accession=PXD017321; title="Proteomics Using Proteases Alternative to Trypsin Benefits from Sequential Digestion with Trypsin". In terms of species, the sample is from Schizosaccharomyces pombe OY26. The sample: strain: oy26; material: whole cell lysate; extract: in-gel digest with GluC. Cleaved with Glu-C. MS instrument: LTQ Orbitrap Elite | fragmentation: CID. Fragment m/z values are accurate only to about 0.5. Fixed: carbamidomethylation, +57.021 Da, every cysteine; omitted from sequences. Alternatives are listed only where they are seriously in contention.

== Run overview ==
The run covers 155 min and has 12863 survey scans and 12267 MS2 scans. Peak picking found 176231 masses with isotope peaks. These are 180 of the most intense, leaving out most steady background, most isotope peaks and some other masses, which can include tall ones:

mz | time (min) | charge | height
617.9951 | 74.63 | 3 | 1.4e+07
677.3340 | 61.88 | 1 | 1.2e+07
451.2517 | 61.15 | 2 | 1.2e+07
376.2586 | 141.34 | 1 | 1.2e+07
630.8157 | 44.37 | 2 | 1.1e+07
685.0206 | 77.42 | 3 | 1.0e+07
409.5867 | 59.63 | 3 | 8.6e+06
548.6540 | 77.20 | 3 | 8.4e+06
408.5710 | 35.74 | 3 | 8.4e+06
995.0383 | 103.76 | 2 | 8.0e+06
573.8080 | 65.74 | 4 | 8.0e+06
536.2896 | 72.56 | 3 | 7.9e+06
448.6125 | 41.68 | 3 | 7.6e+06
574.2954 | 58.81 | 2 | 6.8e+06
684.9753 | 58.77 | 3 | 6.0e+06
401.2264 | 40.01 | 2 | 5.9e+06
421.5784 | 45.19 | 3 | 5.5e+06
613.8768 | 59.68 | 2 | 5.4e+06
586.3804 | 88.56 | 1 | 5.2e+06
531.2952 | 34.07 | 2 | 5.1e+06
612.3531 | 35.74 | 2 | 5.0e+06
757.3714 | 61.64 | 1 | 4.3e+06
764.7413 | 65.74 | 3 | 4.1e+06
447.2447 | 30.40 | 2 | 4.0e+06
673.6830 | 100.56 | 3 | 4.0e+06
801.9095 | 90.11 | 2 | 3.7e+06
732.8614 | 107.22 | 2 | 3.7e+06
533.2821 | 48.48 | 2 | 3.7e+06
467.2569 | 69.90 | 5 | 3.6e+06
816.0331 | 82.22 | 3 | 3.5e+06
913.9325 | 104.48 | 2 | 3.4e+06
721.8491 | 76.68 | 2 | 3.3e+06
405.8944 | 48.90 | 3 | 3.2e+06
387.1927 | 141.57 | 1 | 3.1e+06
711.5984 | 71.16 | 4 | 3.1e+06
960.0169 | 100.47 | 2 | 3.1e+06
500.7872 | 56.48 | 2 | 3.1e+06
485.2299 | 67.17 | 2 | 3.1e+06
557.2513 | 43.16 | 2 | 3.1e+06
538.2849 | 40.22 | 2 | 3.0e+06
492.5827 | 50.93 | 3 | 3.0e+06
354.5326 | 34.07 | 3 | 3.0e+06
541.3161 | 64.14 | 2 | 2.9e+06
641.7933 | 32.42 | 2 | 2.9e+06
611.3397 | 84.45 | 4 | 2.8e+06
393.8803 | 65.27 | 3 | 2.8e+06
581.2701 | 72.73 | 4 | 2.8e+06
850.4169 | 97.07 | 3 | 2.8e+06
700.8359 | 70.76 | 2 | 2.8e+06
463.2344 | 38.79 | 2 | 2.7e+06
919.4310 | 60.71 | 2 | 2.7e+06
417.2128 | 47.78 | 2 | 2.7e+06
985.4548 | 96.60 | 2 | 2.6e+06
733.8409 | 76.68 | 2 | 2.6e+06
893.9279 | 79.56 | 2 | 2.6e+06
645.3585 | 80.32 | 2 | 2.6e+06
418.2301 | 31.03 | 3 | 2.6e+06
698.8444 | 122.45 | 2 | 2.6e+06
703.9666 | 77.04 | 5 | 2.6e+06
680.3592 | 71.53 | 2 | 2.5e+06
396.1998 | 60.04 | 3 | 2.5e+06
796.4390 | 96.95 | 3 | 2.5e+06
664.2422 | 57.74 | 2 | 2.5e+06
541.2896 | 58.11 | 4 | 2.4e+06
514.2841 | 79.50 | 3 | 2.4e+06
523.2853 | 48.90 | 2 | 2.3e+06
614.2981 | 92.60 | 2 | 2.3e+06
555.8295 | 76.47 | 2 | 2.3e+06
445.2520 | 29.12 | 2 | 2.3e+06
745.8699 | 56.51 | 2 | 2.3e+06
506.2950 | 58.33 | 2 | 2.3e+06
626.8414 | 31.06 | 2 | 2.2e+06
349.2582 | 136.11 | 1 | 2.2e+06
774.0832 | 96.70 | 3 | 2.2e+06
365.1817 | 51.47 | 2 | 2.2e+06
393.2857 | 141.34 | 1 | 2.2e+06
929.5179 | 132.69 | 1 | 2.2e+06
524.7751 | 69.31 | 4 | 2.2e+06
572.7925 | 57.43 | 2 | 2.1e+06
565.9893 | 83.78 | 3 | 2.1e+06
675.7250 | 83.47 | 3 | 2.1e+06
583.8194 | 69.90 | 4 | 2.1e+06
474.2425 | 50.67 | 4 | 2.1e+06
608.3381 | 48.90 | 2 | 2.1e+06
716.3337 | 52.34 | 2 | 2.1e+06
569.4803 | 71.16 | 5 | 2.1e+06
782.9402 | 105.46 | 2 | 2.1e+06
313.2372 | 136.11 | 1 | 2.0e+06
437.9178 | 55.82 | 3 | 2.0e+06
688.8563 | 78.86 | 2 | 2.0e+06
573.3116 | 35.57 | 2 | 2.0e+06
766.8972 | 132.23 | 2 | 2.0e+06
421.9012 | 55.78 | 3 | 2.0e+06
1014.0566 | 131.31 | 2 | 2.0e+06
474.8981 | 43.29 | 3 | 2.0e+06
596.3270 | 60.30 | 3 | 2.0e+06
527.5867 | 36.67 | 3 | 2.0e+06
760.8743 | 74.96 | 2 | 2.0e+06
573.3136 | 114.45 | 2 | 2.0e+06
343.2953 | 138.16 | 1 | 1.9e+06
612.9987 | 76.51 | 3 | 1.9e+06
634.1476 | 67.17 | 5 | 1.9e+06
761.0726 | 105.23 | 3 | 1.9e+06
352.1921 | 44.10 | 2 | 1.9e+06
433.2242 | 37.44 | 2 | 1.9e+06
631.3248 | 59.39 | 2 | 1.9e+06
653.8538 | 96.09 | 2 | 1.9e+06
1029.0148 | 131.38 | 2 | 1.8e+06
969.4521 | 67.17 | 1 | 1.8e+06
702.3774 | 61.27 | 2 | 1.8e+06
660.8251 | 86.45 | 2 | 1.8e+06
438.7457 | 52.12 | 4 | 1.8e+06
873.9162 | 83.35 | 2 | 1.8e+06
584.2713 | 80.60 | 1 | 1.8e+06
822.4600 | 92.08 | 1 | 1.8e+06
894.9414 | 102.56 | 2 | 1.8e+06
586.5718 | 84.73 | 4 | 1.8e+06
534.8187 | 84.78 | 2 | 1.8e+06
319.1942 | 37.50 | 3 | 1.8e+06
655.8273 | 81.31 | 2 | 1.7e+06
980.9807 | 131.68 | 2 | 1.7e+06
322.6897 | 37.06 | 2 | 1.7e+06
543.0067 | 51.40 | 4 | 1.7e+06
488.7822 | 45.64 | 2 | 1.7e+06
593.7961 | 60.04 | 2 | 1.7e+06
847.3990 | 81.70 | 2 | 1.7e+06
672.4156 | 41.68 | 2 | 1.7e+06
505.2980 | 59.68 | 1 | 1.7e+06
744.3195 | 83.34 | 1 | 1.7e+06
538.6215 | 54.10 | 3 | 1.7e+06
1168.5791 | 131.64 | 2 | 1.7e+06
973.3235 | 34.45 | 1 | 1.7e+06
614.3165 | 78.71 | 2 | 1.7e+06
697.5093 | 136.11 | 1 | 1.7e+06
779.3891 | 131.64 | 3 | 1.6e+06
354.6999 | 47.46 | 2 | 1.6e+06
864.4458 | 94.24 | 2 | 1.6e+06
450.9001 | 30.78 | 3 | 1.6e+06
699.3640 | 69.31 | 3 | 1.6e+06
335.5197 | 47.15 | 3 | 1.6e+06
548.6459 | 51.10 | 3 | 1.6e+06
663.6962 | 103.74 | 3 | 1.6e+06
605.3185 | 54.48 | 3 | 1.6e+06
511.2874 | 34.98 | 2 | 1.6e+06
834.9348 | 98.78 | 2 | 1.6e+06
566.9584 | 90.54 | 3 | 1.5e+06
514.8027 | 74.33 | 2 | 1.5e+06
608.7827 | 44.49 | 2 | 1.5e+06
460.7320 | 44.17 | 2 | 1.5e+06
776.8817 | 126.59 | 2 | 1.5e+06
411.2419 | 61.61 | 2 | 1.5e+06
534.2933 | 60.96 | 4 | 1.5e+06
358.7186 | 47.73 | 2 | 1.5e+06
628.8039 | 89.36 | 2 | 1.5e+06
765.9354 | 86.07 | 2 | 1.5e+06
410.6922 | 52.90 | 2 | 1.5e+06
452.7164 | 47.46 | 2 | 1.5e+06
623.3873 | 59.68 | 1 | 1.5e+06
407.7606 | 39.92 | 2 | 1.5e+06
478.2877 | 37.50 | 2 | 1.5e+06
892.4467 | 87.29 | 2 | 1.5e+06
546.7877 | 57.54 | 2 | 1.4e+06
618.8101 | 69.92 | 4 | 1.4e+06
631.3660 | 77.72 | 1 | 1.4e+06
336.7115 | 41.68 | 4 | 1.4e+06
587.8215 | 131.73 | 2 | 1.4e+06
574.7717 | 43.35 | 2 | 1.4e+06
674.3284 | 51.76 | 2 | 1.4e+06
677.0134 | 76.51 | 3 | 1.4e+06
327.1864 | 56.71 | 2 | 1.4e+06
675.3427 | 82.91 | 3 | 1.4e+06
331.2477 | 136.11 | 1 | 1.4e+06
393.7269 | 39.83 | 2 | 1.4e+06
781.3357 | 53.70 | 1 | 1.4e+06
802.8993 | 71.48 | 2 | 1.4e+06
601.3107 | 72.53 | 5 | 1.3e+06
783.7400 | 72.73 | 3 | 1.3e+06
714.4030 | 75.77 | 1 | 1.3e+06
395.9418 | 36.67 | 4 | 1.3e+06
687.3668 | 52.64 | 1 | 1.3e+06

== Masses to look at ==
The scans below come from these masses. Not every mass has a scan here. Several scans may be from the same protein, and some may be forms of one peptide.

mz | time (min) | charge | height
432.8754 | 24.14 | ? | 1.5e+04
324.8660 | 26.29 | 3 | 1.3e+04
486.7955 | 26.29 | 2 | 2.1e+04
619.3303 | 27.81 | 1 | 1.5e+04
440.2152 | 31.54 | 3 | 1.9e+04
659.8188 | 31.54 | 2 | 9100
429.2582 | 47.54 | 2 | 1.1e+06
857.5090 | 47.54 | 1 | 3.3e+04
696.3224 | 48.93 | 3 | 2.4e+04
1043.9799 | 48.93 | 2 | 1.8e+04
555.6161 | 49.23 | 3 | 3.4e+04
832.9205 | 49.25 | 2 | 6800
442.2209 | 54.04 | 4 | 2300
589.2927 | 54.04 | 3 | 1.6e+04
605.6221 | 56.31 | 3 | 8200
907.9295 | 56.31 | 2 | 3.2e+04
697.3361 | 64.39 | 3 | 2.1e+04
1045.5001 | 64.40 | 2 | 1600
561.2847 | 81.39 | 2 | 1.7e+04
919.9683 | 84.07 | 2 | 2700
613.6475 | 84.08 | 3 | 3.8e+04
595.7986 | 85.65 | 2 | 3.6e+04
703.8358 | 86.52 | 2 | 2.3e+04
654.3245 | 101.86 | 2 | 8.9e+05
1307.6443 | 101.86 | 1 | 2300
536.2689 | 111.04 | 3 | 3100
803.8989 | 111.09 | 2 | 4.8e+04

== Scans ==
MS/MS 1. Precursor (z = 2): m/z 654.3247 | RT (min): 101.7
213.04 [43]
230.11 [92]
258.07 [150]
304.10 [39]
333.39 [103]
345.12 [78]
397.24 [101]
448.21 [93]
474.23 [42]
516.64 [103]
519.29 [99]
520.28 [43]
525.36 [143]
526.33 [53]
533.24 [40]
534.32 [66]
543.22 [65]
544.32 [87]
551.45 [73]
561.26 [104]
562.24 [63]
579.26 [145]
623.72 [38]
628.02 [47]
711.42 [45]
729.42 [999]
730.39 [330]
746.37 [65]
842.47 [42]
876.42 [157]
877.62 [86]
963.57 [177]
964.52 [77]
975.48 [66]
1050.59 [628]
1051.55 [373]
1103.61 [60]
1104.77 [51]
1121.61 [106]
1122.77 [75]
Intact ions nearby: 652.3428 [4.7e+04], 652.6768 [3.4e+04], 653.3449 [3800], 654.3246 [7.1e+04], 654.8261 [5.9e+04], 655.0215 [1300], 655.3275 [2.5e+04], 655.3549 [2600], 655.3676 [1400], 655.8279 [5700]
Proposed peptide: WASSFPLADKW
P(correct): 99%
Annotated peaks: {"729.42": "y6", "1050.59": "y9", "1051.55": "y9 M+1", "730.39": "y6 M+1", "963.57": "y8", "876.42": "y7", "258.07": "b2", "579.26": "b5", "1121.61": "y10", "561.26": "b5-H2O or y10++", "333.39": "y2", "519.29": "y4", "448.21": "y3", "230.11": "a2", "877.62": "y7 M+1", "345.12": "b3", "964.52": "y8 M+1", "1122.77": "y10 M+1", "975.48": "b9", "711.42": "y6-H2O", "520.28": "y4 M+1", "842.47": "b8-H2O"}

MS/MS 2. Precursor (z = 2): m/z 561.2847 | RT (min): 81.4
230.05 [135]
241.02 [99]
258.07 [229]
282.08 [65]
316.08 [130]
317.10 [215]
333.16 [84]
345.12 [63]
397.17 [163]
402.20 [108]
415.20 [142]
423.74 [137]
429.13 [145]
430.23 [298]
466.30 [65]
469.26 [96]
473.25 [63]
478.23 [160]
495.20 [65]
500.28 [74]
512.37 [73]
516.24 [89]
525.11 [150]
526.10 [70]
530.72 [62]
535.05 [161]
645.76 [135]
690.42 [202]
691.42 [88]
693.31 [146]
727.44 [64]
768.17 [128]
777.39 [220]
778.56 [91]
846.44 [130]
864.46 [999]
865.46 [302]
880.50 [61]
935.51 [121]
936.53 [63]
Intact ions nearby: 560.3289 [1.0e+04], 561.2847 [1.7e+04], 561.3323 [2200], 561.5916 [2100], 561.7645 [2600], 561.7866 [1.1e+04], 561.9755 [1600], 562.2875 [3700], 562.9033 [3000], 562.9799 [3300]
Against scan 1, the neutral mass is about 186.08 Da lighter. Recurring here: scan 1's b2 and b3. Shifted by that mass: that scan's y4 to 333.16 (y3 here), y7 to 690.42 (y6 here), y8 to 777.39 (y7 here), y9 to 864.46 (y8 here), y10 to 935.51 (y9 here).
Proposed peptide: WASSFPLADK
P(correct): 99%
Annotated peaks: {"864.46": "y8", "865.46": "y8 M+1", "258.07": "b2", "777.39": "y7", "317.10": "a3", "690.42": "y6", "415.20": "b4-NH3", "230.05": "a2", "316.08": "y3-NH3", "846.44": "y8-H2O", "935.51": "y9", "778.56": "y7 M+1", "691.42": "y6 M+1", "333.16": "y3", "345.12": "b3", "936.53": "y9 M+1"}

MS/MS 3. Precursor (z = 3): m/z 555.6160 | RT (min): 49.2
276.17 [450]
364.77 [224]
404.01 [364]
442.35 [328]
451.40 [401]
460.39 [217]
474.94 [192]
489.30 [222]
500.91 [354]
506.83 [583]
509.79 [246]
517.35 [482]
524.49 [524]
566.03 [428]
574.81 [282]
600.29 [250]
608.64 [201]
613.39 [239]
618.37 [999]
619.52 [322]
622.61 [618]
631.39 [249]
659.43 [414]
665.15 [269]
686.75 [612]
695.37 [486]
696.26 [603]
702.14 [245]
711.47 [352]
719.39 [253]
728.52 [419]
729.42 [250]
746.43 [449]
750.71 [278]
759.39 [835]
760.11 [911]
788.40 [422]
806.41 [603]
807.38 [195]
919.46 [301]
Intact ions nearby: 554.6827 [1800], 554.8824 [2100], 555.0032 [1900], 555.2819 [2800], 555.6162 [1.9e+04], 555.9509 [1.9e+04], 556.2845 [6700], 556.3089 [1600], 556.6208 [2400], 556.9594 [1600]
Proposed peptide: ASEKDSTSLQTLQKE
P(correct): 99%
Annotated peaks: {"618.37": "y5", "759.39": "b14++", "806.41": "b8", "506.83": "b14+++", "524.49": "y9++ or b10++", "695.37": "b13++", "517.35": "y4", "276.17": "y2", "746.43": "y6", "404.01": "b8++", "619.52": "y5 M+1", "919.46": "b9", "574.81": "b11++", "719.39": "b7", "600.29": "b6-H2O", "631.39": "b12++", "460.39": "b9++", "807.38": "b8 M+1"}

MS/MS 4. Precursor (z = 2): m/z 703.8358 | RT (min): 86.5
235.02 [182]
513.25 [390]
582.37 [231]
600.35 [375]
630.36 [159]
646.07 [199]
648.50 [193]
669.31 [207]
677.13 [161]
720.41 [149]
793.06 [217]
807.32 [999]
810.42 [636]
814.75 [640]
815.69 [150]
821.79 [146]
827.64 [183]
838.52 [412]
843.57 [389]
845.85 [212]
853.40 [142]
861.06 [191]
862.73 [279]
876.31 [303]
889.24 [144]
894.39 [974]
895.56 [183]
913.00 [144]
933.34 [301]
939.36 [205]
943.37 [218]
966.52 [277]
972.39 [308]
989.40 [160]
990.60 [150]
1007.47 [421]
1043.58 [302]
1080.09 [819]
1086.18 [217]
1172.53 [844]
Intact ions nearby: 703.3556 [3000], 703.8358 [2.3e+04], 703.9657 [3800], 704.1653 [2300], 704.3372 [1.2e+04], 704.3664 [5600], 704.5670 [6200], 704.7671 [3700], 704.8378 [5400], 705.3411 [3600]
Proposed peptide: GTLQLSSQDLESE
P(correct): 99%
Annotated peaks: {"807.32": "y7", "894.39": "y8", "1172.53": "b11", "1007.47": "y9", "513.25": "b5", "600.35": "b6", "1043.58": "b10", "582.37": "b6-H2O", "669.31": "b7-H2O", "895.56": "y8 M+1", "235.02": "y2", "989.40": "y9-H2O", "720.41": "y6"}

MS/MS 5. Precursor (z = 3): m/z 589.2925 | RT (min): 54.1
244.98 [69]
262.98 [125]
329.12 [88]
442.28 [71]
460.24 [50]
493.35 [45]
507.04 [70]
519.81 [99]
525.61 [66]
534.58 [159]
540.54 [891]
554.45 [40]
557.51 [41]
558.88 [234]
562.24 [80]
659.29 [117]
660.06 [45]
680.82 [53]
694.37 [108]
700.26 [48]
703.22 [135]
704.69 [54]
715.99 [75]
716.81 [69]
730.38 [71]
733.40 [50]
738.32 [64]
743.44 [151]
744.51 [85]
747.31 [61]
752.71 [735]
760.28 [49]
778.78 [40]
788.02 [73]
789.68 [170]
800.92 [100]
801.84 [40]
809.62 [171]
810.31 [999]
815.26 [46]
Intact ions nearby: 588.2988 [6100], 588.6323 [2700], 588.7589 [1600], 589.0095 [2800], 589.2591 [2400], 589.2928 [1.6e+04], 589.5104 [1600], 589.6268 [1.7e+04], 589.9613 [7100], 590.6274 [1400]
Proposed peptide: TSLKKMDDERISVDE
P(correct): 99%
Annotated peaks: {"810.31": "b14++", "540.54": "b14+++", "752.71": "b13++", "789.68": "y13++", "743.44": "b13-H2O++", "703.22": "b12++", "262.98": "y2", "659.29": "b11++", "800.92": "b14-H2O++", "562.24": "y5", "244.98": "y2-H2O", "460.24": "b8++", "700.26": "y6-H2O"}

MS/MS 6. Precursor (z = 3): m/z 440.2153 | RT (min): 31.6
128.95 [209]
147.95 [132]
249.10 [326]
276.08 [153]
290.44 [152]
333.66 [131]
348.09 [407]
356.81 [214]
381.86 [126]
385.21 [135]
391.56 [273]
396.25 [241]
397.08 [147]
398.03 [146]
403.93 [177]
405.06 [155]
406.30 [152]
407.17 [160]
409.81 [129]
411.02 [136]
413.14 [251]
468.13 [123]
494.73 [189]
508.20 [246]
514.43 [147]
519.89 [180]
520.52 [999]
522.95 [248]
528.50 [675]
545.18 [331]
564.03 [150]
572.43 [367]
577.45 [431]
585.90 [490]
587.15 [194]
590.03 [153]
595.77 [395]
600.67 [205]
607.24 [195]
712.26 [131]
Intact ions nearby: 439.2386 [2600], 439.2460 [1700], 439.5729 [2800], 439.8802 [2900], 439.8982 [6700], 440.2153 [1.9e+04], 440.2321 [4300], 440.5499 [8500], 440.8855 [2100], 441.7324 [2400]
Proposed peptide: KTTHEDVTMKE
P(correct): 99%
Annotated peaks: {"577.45": "b10-H2O++", "595.77": "y10++", "545.18": "y9++", "508.20": "y4", "356.81": "b6++", "607.24": "y5", "494.73": "y8++", "407.17": "y3", "276.08": "y2", "147.95": "y1", "712.26": "b6", "468.13": "b4"}

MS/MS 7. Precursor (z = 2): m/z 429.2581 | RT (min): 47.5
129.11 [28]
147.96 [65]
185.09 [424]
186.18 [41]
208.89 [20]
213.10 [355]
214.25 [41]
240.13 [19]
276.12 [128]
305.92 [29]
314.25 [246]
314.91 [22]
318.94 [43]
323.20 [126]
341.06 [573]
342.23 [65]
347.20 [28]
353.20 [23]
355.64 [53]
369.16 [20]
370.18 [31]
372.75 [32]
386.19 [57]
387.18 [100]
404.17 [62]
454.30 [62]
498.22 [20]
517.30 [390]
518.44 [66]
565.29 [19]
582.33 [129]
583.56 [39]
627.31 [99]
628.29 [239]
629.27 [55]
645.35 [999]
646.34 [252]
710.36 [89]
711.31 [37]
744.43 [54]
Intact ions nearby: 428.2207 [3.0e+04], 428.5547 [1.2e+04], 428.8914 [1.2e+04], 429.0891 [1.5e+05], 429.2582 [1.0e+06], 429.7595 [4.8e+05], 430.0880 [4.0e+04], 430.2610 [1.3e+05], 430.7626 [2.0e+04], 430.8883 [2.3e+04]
Proposed peptide: LVQLQKE
P(correct): 99%
Annotated peaks: {"645.35": "y5", "341.06": "b3", "185.09": "a2", "517.30": "y4", "213.10": "b2", "646.34": "y5 M+1", "314.25": "y5-H2O++", "628.29": "y5-NH3", "582.33": "b5", "276.12": "y2", "323.20": "b3-H2O", "387.18": "y3-NH3", "627.31": "y5-H2O", "710.36": "b6", "518.44": "y4 M+1", "147.96": "y1", "454.30": "b4", "404.17": "y3", "386.19": "y3-H2O", "629.27": "y5-NH3 M+1", "744.43": "y6", "711.31": "b6 M+1", "372.75": "y6++", "565.29": "b5-NH3"}

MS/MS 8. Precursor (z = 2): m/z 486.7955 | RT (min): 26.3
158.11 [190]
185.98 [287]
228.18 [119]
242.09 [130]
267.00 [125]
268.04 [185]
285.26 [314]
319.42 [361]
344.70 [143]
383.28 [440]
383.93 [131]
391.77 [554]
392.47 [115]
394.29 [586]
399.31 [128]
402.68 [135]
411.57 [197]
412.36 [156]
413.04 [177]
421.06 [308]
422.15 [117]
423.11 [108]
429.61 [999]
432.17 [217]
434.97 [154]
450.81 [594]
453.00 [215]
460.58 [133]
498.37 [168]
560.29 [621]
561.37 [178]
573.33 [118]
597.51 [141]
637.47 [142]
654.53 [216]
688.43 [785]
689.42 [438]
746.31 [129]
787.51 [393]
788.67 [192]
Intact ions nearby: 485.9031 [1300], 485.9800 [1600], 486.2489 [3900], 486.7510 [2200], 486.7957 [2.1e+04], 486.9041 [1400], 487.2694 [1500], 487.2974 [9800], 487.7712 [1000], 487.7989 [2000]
Proposed peptide: NAVKKIKGD
P(correct): 99%
Annotated peaks: {"688.43": "y6", "560.29": "y5", "394.29": "y7++", "391.77": "b7++", "689.42": "y6 M+1", "787.51": "y7", "285.26": "b3", "185.98": "b2", "432.17": "y4", "654.53": "b6", "788.67": "y7 M+1", "158.11": "a2", "268.04": "b3-NH3", "561.37": "y5 M+1", "344.70": "y6++", "637.47": "b6-NH3", "267.00": "b3-H2O"}

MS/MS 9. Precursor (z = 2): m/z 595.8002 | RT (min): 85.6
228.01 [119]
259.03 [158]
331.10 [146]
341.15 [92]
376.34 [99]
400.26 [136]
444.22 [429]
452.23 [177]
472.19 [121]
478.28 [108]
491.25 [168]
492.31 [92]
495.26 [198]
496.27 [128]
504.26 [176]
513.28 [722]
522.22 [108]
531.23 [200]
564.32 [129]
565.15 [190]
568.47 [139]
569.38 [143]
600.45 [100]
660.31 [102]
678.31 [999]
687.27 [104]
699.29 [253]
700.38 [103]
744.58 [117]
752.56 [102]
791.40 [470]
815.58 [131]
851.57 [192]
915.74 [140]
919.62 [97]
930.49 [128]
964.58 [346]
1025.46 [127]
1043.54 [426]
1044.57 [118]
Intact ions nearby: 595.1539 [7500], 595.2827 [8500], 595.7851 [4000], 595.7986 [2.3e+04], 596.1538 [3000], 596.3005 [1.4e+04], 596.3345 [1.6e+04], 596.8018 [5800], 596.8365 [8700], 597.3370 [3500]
Compared with scan 4, this peptide measures about 216.07 Da lighter. The peaks in common include scan 4's b5, b6 and b10. Shifted by that mass: scan 4's y6 to 504.26 (y4 here), y8 to 678.31 (y6 here), y9 to 791.40 (y7 here).
Proposed peptide: GTLQLSSQDLE
P(correct): 99%
Annotated peaks: {"678.31": "y6", "513.28": "b5", "791.40": "y7", "1043.54": "b10", "495.26": "b5-H2O", "504.26": "y4", "400.26": "b4", "815.58": "b8", "930.49": "b9", "1025.46": "b10-H2O", "1044.57": "b10 M+1", "687.27": "b7", "660.31": "y6-H2O", "600.45": "b6", "376.34": "y3"}

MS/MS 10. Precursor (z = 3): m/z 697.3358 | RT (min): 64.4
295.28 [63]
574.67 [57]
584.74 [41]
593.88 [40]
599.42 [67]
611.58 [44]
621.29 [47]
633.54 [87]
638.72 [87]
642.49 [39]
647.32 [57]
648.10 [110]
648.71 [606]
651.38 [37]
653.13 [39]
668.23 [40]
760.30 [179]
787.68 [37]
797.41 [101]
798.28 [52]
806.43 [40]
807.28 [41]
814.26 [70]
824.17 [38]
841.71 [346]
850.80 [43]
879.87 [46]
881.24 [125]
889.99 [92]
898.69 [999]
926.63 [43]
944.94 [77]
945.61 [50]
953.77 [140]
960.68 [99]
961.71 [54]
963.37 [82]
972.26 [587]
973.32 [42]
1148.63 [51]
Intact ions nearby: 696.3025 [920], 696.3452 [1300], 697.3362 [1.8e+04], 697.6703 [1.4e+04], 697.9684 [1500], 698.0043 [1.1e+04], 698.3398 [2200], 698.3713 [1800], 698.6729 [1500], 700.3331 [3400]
Proposed peptide: AIQNRVDYSTKQNYNFE
P(correct): 99%
Annotated peaks: {"898.69": "b15++", "648.71": "b16+++", "972.26": "b16++", "841.71": "b14++", "760.30": "b13++", "953.77": "y15++", "797.41": "b7 or y6-NH3", "960.68": "b8", "963.37": "b16-H2O++ or b16-NH3++", "814.26": "y6", "647.32": "y10++", "961.71": "b8 M+1", "1148.63": "b10"}

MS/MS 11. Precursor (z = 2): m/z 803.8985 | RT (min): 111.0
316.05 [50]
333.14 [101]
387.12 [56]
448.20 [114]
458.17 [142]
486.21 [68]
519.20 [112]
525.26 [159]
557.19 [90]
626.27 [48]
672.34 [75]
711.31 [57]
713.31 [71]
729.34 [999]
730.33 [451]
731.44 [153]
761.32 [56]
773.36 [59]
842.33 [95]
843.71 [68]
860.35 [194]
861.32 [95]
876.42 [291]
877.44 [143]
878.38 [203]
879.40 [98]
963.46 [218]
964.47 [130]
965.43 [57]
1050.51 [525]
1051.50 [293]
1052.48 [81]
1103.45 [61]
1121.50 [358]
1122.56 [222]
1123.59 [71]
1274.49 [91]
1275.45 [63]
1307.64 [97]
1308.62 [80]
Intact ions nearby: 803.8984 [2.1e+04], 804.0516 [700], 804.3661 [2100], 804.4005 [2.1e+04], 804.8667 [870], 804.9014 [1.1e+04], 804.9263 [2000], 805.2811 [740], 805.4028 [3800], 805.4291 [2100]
Compared with scan 1, the neutral mass is about 299.15 Da heavier. Shared peaks include scan 1's y2, y3, y4, y6, y7, y8, y9 and y10. Shifted by that mass: scan 1's b2 to 557.19 (b5 here), b5 to 878.38 (b8 here), b9 to 1274.49 (b12 here).
Proposed peptide: VAEWASSFPLADKW
P(correct): 99%
Annotated peaks: {"729.34": "y6", "1050.51": "y9", "730.33": "y6 M+1", "1121.50": "y10", "1051.50": "y9 M+1", "876.42": "y7", "1122.56": "y10 M+1", "963.46": "y8", "878.38": "b8", "860.35": "b8-H2O", "877.44": "y7 M+1", "458.17": "a4", "964.47": "y8 M+1", "448.20": "y3", "519.20": "y4", "333.14": "y2", "879.40": "b8 M+1", "1307.64": "y11", "861.32": "b8-H2O M+1", "1274.49": "b12", "557.19": "b5", "1308.62": "y11 M+1", "713.31": "b7-H2O", "486.21": "b4", "1275.45": "b12 M+1", "1103.45": "y10-H2O", "711.31": "y6-H2O", "316.05": "y2-NH3", "626.27": "b6-H2O"}

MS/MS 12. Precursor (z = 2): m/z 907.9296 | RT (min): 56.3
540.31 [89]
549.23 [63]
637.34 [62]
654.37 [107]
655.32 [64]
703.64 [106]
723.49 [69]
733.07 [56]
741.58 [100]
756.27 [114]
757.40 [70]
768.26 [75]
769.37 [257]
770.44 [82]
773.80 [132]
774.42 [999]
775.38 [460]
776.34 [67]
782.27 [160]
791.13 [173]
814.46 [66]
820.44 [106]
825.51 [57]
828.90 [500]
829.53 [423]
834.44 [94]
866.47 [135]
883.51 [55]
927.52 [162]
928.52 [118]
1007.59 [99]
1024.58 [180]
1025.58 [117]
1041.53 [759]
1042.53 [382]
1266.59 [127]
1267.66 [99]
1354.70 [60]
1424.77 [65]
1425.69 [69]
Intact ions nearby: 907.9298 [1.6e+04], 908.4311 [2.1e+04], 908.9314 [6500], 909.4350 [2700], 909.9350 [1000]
Proposed peptide: ASPSDKNNLNPQSAGVSE
P(correct): 99%
Annotated peaks: {"774.42": "y8", "1041.53": "b10", "828.90": "y16++", "775.38": "y8 M+1", "1042.53": "b10 M+1", "1024.58": "b10-NH3", "791.13": "b16++", "927.52": "b9", "1266.59": "b12", "928.52": "b9 M+1", "1025.58": "b10-NH3 M+1", "756.27": "y8-H2O", "741.58": "b15++", "1267.66": "b12 M+1", "834.44": "b17++", "1425.69": "b14 M+1", "814.46": "b8", "1424.77": "b14", "549.23": "y6"}

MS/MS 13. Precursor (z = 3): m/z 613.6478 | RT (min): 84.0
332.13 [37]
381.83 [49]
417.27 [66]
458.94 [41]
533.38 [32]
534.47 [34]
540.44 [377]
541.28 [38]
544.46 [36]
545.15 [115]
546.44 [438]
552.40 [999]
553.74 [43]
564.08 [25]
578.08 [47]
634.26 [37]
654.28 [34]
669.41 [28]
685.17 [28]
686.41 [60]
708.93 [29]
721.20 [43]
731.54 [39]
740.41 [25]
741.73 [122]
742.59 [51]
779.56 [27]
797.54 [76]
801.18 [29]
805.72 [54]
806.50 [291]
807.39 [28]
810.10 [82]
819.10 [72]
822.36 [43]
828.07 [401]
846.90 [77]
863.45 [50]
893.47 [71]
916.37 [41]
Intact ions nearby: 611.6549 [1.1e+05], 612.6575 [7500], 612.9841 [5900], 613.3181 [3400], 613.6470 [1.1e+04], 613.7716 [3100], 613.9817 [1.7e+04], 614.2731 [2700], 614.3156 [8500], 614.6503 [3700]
Proposed peptide: LAPLDSHLVATSTTFHE
P(correct): 99%
Annotated peaks: {"552.40": "y15+++", "546.44": "y15-H2O+++", "828.07": "y15++", "893.47": "y8", "863.45": "y16++", "822.36": "y7", "721.20": "y6", "634.26": "y5", "533.38": "y4", "779.56": "y14++"}

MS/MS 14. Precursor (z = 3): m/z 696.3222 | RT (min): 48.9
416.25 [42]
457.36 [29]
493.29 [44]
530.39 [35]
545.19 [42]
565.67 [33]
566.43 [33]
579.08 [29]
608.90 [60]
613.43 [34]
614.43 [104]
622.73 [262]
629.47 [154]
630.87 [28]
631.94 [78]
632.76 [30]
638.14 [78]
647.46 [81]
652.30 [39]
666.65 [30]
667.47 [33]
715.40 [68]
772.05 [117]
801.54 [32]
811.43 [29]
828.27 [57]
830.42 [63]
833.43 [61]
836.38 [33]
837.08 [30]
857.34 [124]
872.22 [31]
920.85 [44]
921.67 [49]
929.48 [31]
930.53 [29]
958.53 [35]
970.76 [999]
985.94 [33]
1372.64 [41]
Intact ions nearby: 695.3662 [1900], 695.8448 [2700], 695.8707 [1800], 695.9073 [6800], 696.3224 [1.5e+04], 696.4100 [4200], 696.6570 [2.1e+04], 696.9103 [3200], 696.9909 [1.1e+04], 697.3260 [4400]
Proposed peptide: (+42.01)-SSQAEPSKGASNADPNEKVE
P(correct): 99%
Annotated peaks: {"970.76": "b19++", "629.47": "b13++", "857.34": "b8", "772.05": "y15++", "614.43": "b18+++", "647.46": "b19+++ or y19-H2O+++", "715.40": "y6", "830.42": "y7", "493.29": "b10++", "920.85": "b18++", "416.25": "b4", "545.19": "b5", "1372.64": "b14", "836.38": "y16++"}

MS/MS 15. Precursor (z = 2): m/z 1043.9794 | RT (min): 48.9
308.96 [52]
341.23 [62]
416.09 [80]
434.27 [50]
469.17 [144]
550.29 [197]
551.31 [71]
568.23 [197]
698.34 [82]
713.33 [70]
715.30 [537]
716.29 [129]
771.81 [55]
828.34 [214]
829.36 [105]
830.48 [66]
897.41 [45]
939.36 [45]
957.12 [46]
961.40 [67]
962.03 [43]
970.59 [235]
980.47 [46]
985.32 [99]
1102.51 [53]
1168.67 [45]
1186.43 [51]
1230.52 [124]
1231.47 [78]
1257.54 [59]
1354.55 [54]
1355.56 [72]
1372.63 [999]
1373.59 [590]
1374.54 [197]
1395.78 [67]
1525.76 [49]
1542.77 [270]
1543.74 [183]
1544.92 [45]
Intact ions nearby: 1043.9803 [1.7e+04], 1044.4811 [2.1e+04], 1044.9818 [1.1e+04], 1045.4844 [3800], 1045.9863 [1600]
Same neutral mass as scan 14, at another charge and at about the same time. Shared peaks include scan 14's b4, b14, y6 and y15++.
Proposed peptide: (+42.01)-SSQAEPSKGASNADPNEKVE
P(correct): 90%
Annotated peaks: {"1372.63": "b14", "1373.59": "b14 M+1", "715.30": "y6", "1542.77": "y15", "970.59": "b19++ or y19-H2O++", "1543.74": "y15 M+1", "716.29": "y6 M+1", "1230.52": "y12", "985.32": "b10", "698.34": "y6-NH3", "416.09": "b4", "1231.47": "y12 M+1", "1355.56": "b14-NH3", "1257.54": "b13", "771.81": "y15++", "1354.55": "b14-H2O", "1102.51": "y10", "1186.43": "b12", "1525.76": "y15-NH3", "1168.67": "b12-H2O", "897.41": "b9-NH3"}

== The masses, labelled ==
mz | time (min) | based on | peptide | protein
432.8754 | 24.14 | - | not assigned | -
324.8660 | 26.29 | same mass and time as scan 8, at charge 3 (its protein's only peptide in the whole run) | NAVKKIKGD | SPCC1442.05c (rests on one peptide)
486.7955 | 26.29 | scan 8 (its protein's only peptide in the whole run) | NAVKKIKGD | SPCC1442.05c (rests on one peptide)
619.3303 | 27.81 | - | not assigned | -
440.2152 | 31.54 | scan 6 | KTTHEDVTMKE | SPBC887.17
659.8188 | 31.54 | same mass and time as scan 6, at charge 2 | KTTHEDVTMKE | SPBC887.17
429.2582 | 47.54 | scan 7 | LVQLQKE | SPAC24C9.12c
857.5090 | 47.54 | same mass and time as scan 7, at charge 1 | LVQLQKE | SPAC24C9.12c
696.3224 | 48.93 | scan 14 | (+42.01)-SSQAEPSKGASNADPNEKVE | SPAPYUK71.03c
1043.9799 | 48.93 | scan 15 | (+42.01)-SSQAEPSKGASNADPNEKVE | SPAPYUK71.03c
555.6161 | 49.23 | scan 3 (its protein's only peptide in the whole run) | ASEKDSTSLQTLQKE | pex11 (rests on one peptide)
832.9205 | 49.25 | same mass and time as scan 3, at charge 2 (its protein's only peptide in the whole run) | ASEKDSTSLQTLQKE | pex11 (rests on one peptide)
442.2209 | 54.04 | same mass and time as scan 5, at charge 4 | TSLKKMDDERISVDE | SPBC887.17
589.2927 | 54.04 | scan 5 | TSLKKMDDERISVDE | SPBC887.17
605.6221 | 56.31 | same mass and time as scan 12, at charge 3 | ASPSDKNNLNPQSAGVSE | SPAPYUK71.03c
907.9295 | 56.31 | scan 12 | ASPSDKNNLNPQSAGVSE | SPAPYUK71.03c
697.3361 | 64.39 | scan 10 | AIQNRVDYSTKQNYNFE | gmh2
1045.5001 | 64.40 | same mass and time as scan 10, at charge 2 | AIQNRVDYSTKQNYNFE | gmh2
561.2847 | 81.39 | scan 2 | WASSFPLADK | SPAC24C9.12c
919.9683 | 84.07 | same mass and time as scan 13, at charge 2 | LAPLDSHLVATSTTFHE | gmh2
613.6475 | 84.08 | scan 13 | LAPLDSHLVATSTTFHE | gmh2
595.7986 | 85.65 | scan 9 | GTLQLSSQDLE | SPCC553.06
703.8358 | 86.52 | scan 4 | GTLQLSSQDLESE | SPCC553.06
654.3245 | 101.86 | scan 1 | WASSFPLADKW | SPAC24C9.12c
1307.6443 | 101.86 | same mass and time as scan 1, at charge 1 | WASSFPLADKW | SPAC24C9.12c
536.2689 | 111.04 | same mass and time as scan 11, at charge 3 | VAEWASSFPLADKW | SPAC24C9.12c
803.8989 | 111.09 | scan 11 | VAEWASSFPLADKW | SPAC24C9.12c

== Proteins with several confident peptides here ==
- Scans 1, 2, 7 and 11: 4 peptides of Probable serine hydroxymethyltransferase, cytosolic (SPAC24C9.12c, O13972). These scans cover residues 447-467 of its 467 residues.
- Scans 4 and 9: 2 peptides of Uncharacterized protein C553.06 (SPCC553.06, O74943). These scans cover residues 26-38 of its 271 residues.
- Scans 5 and 6: 2 peptides of Putative xanthine/uracil permease C887.17 (SPBC887.17, O94300). These scans cover residues 570-595 of its 625 residues.
- Scans 10 and 13: 2 peptides of Probable alpha-1,2-galactosyltransferase gmh2 (gmh2, Q09681). These scans cover residues 69-85 and 123-139 of its 346 residues.
- Scans 12, 14 and 15: 2 peptides of Uncharacterized protein PYUK71.03c (SPAPYUK71.03c, Q9UT00). These scans cover residues 2-21 and 43-60 of its 1225 residues.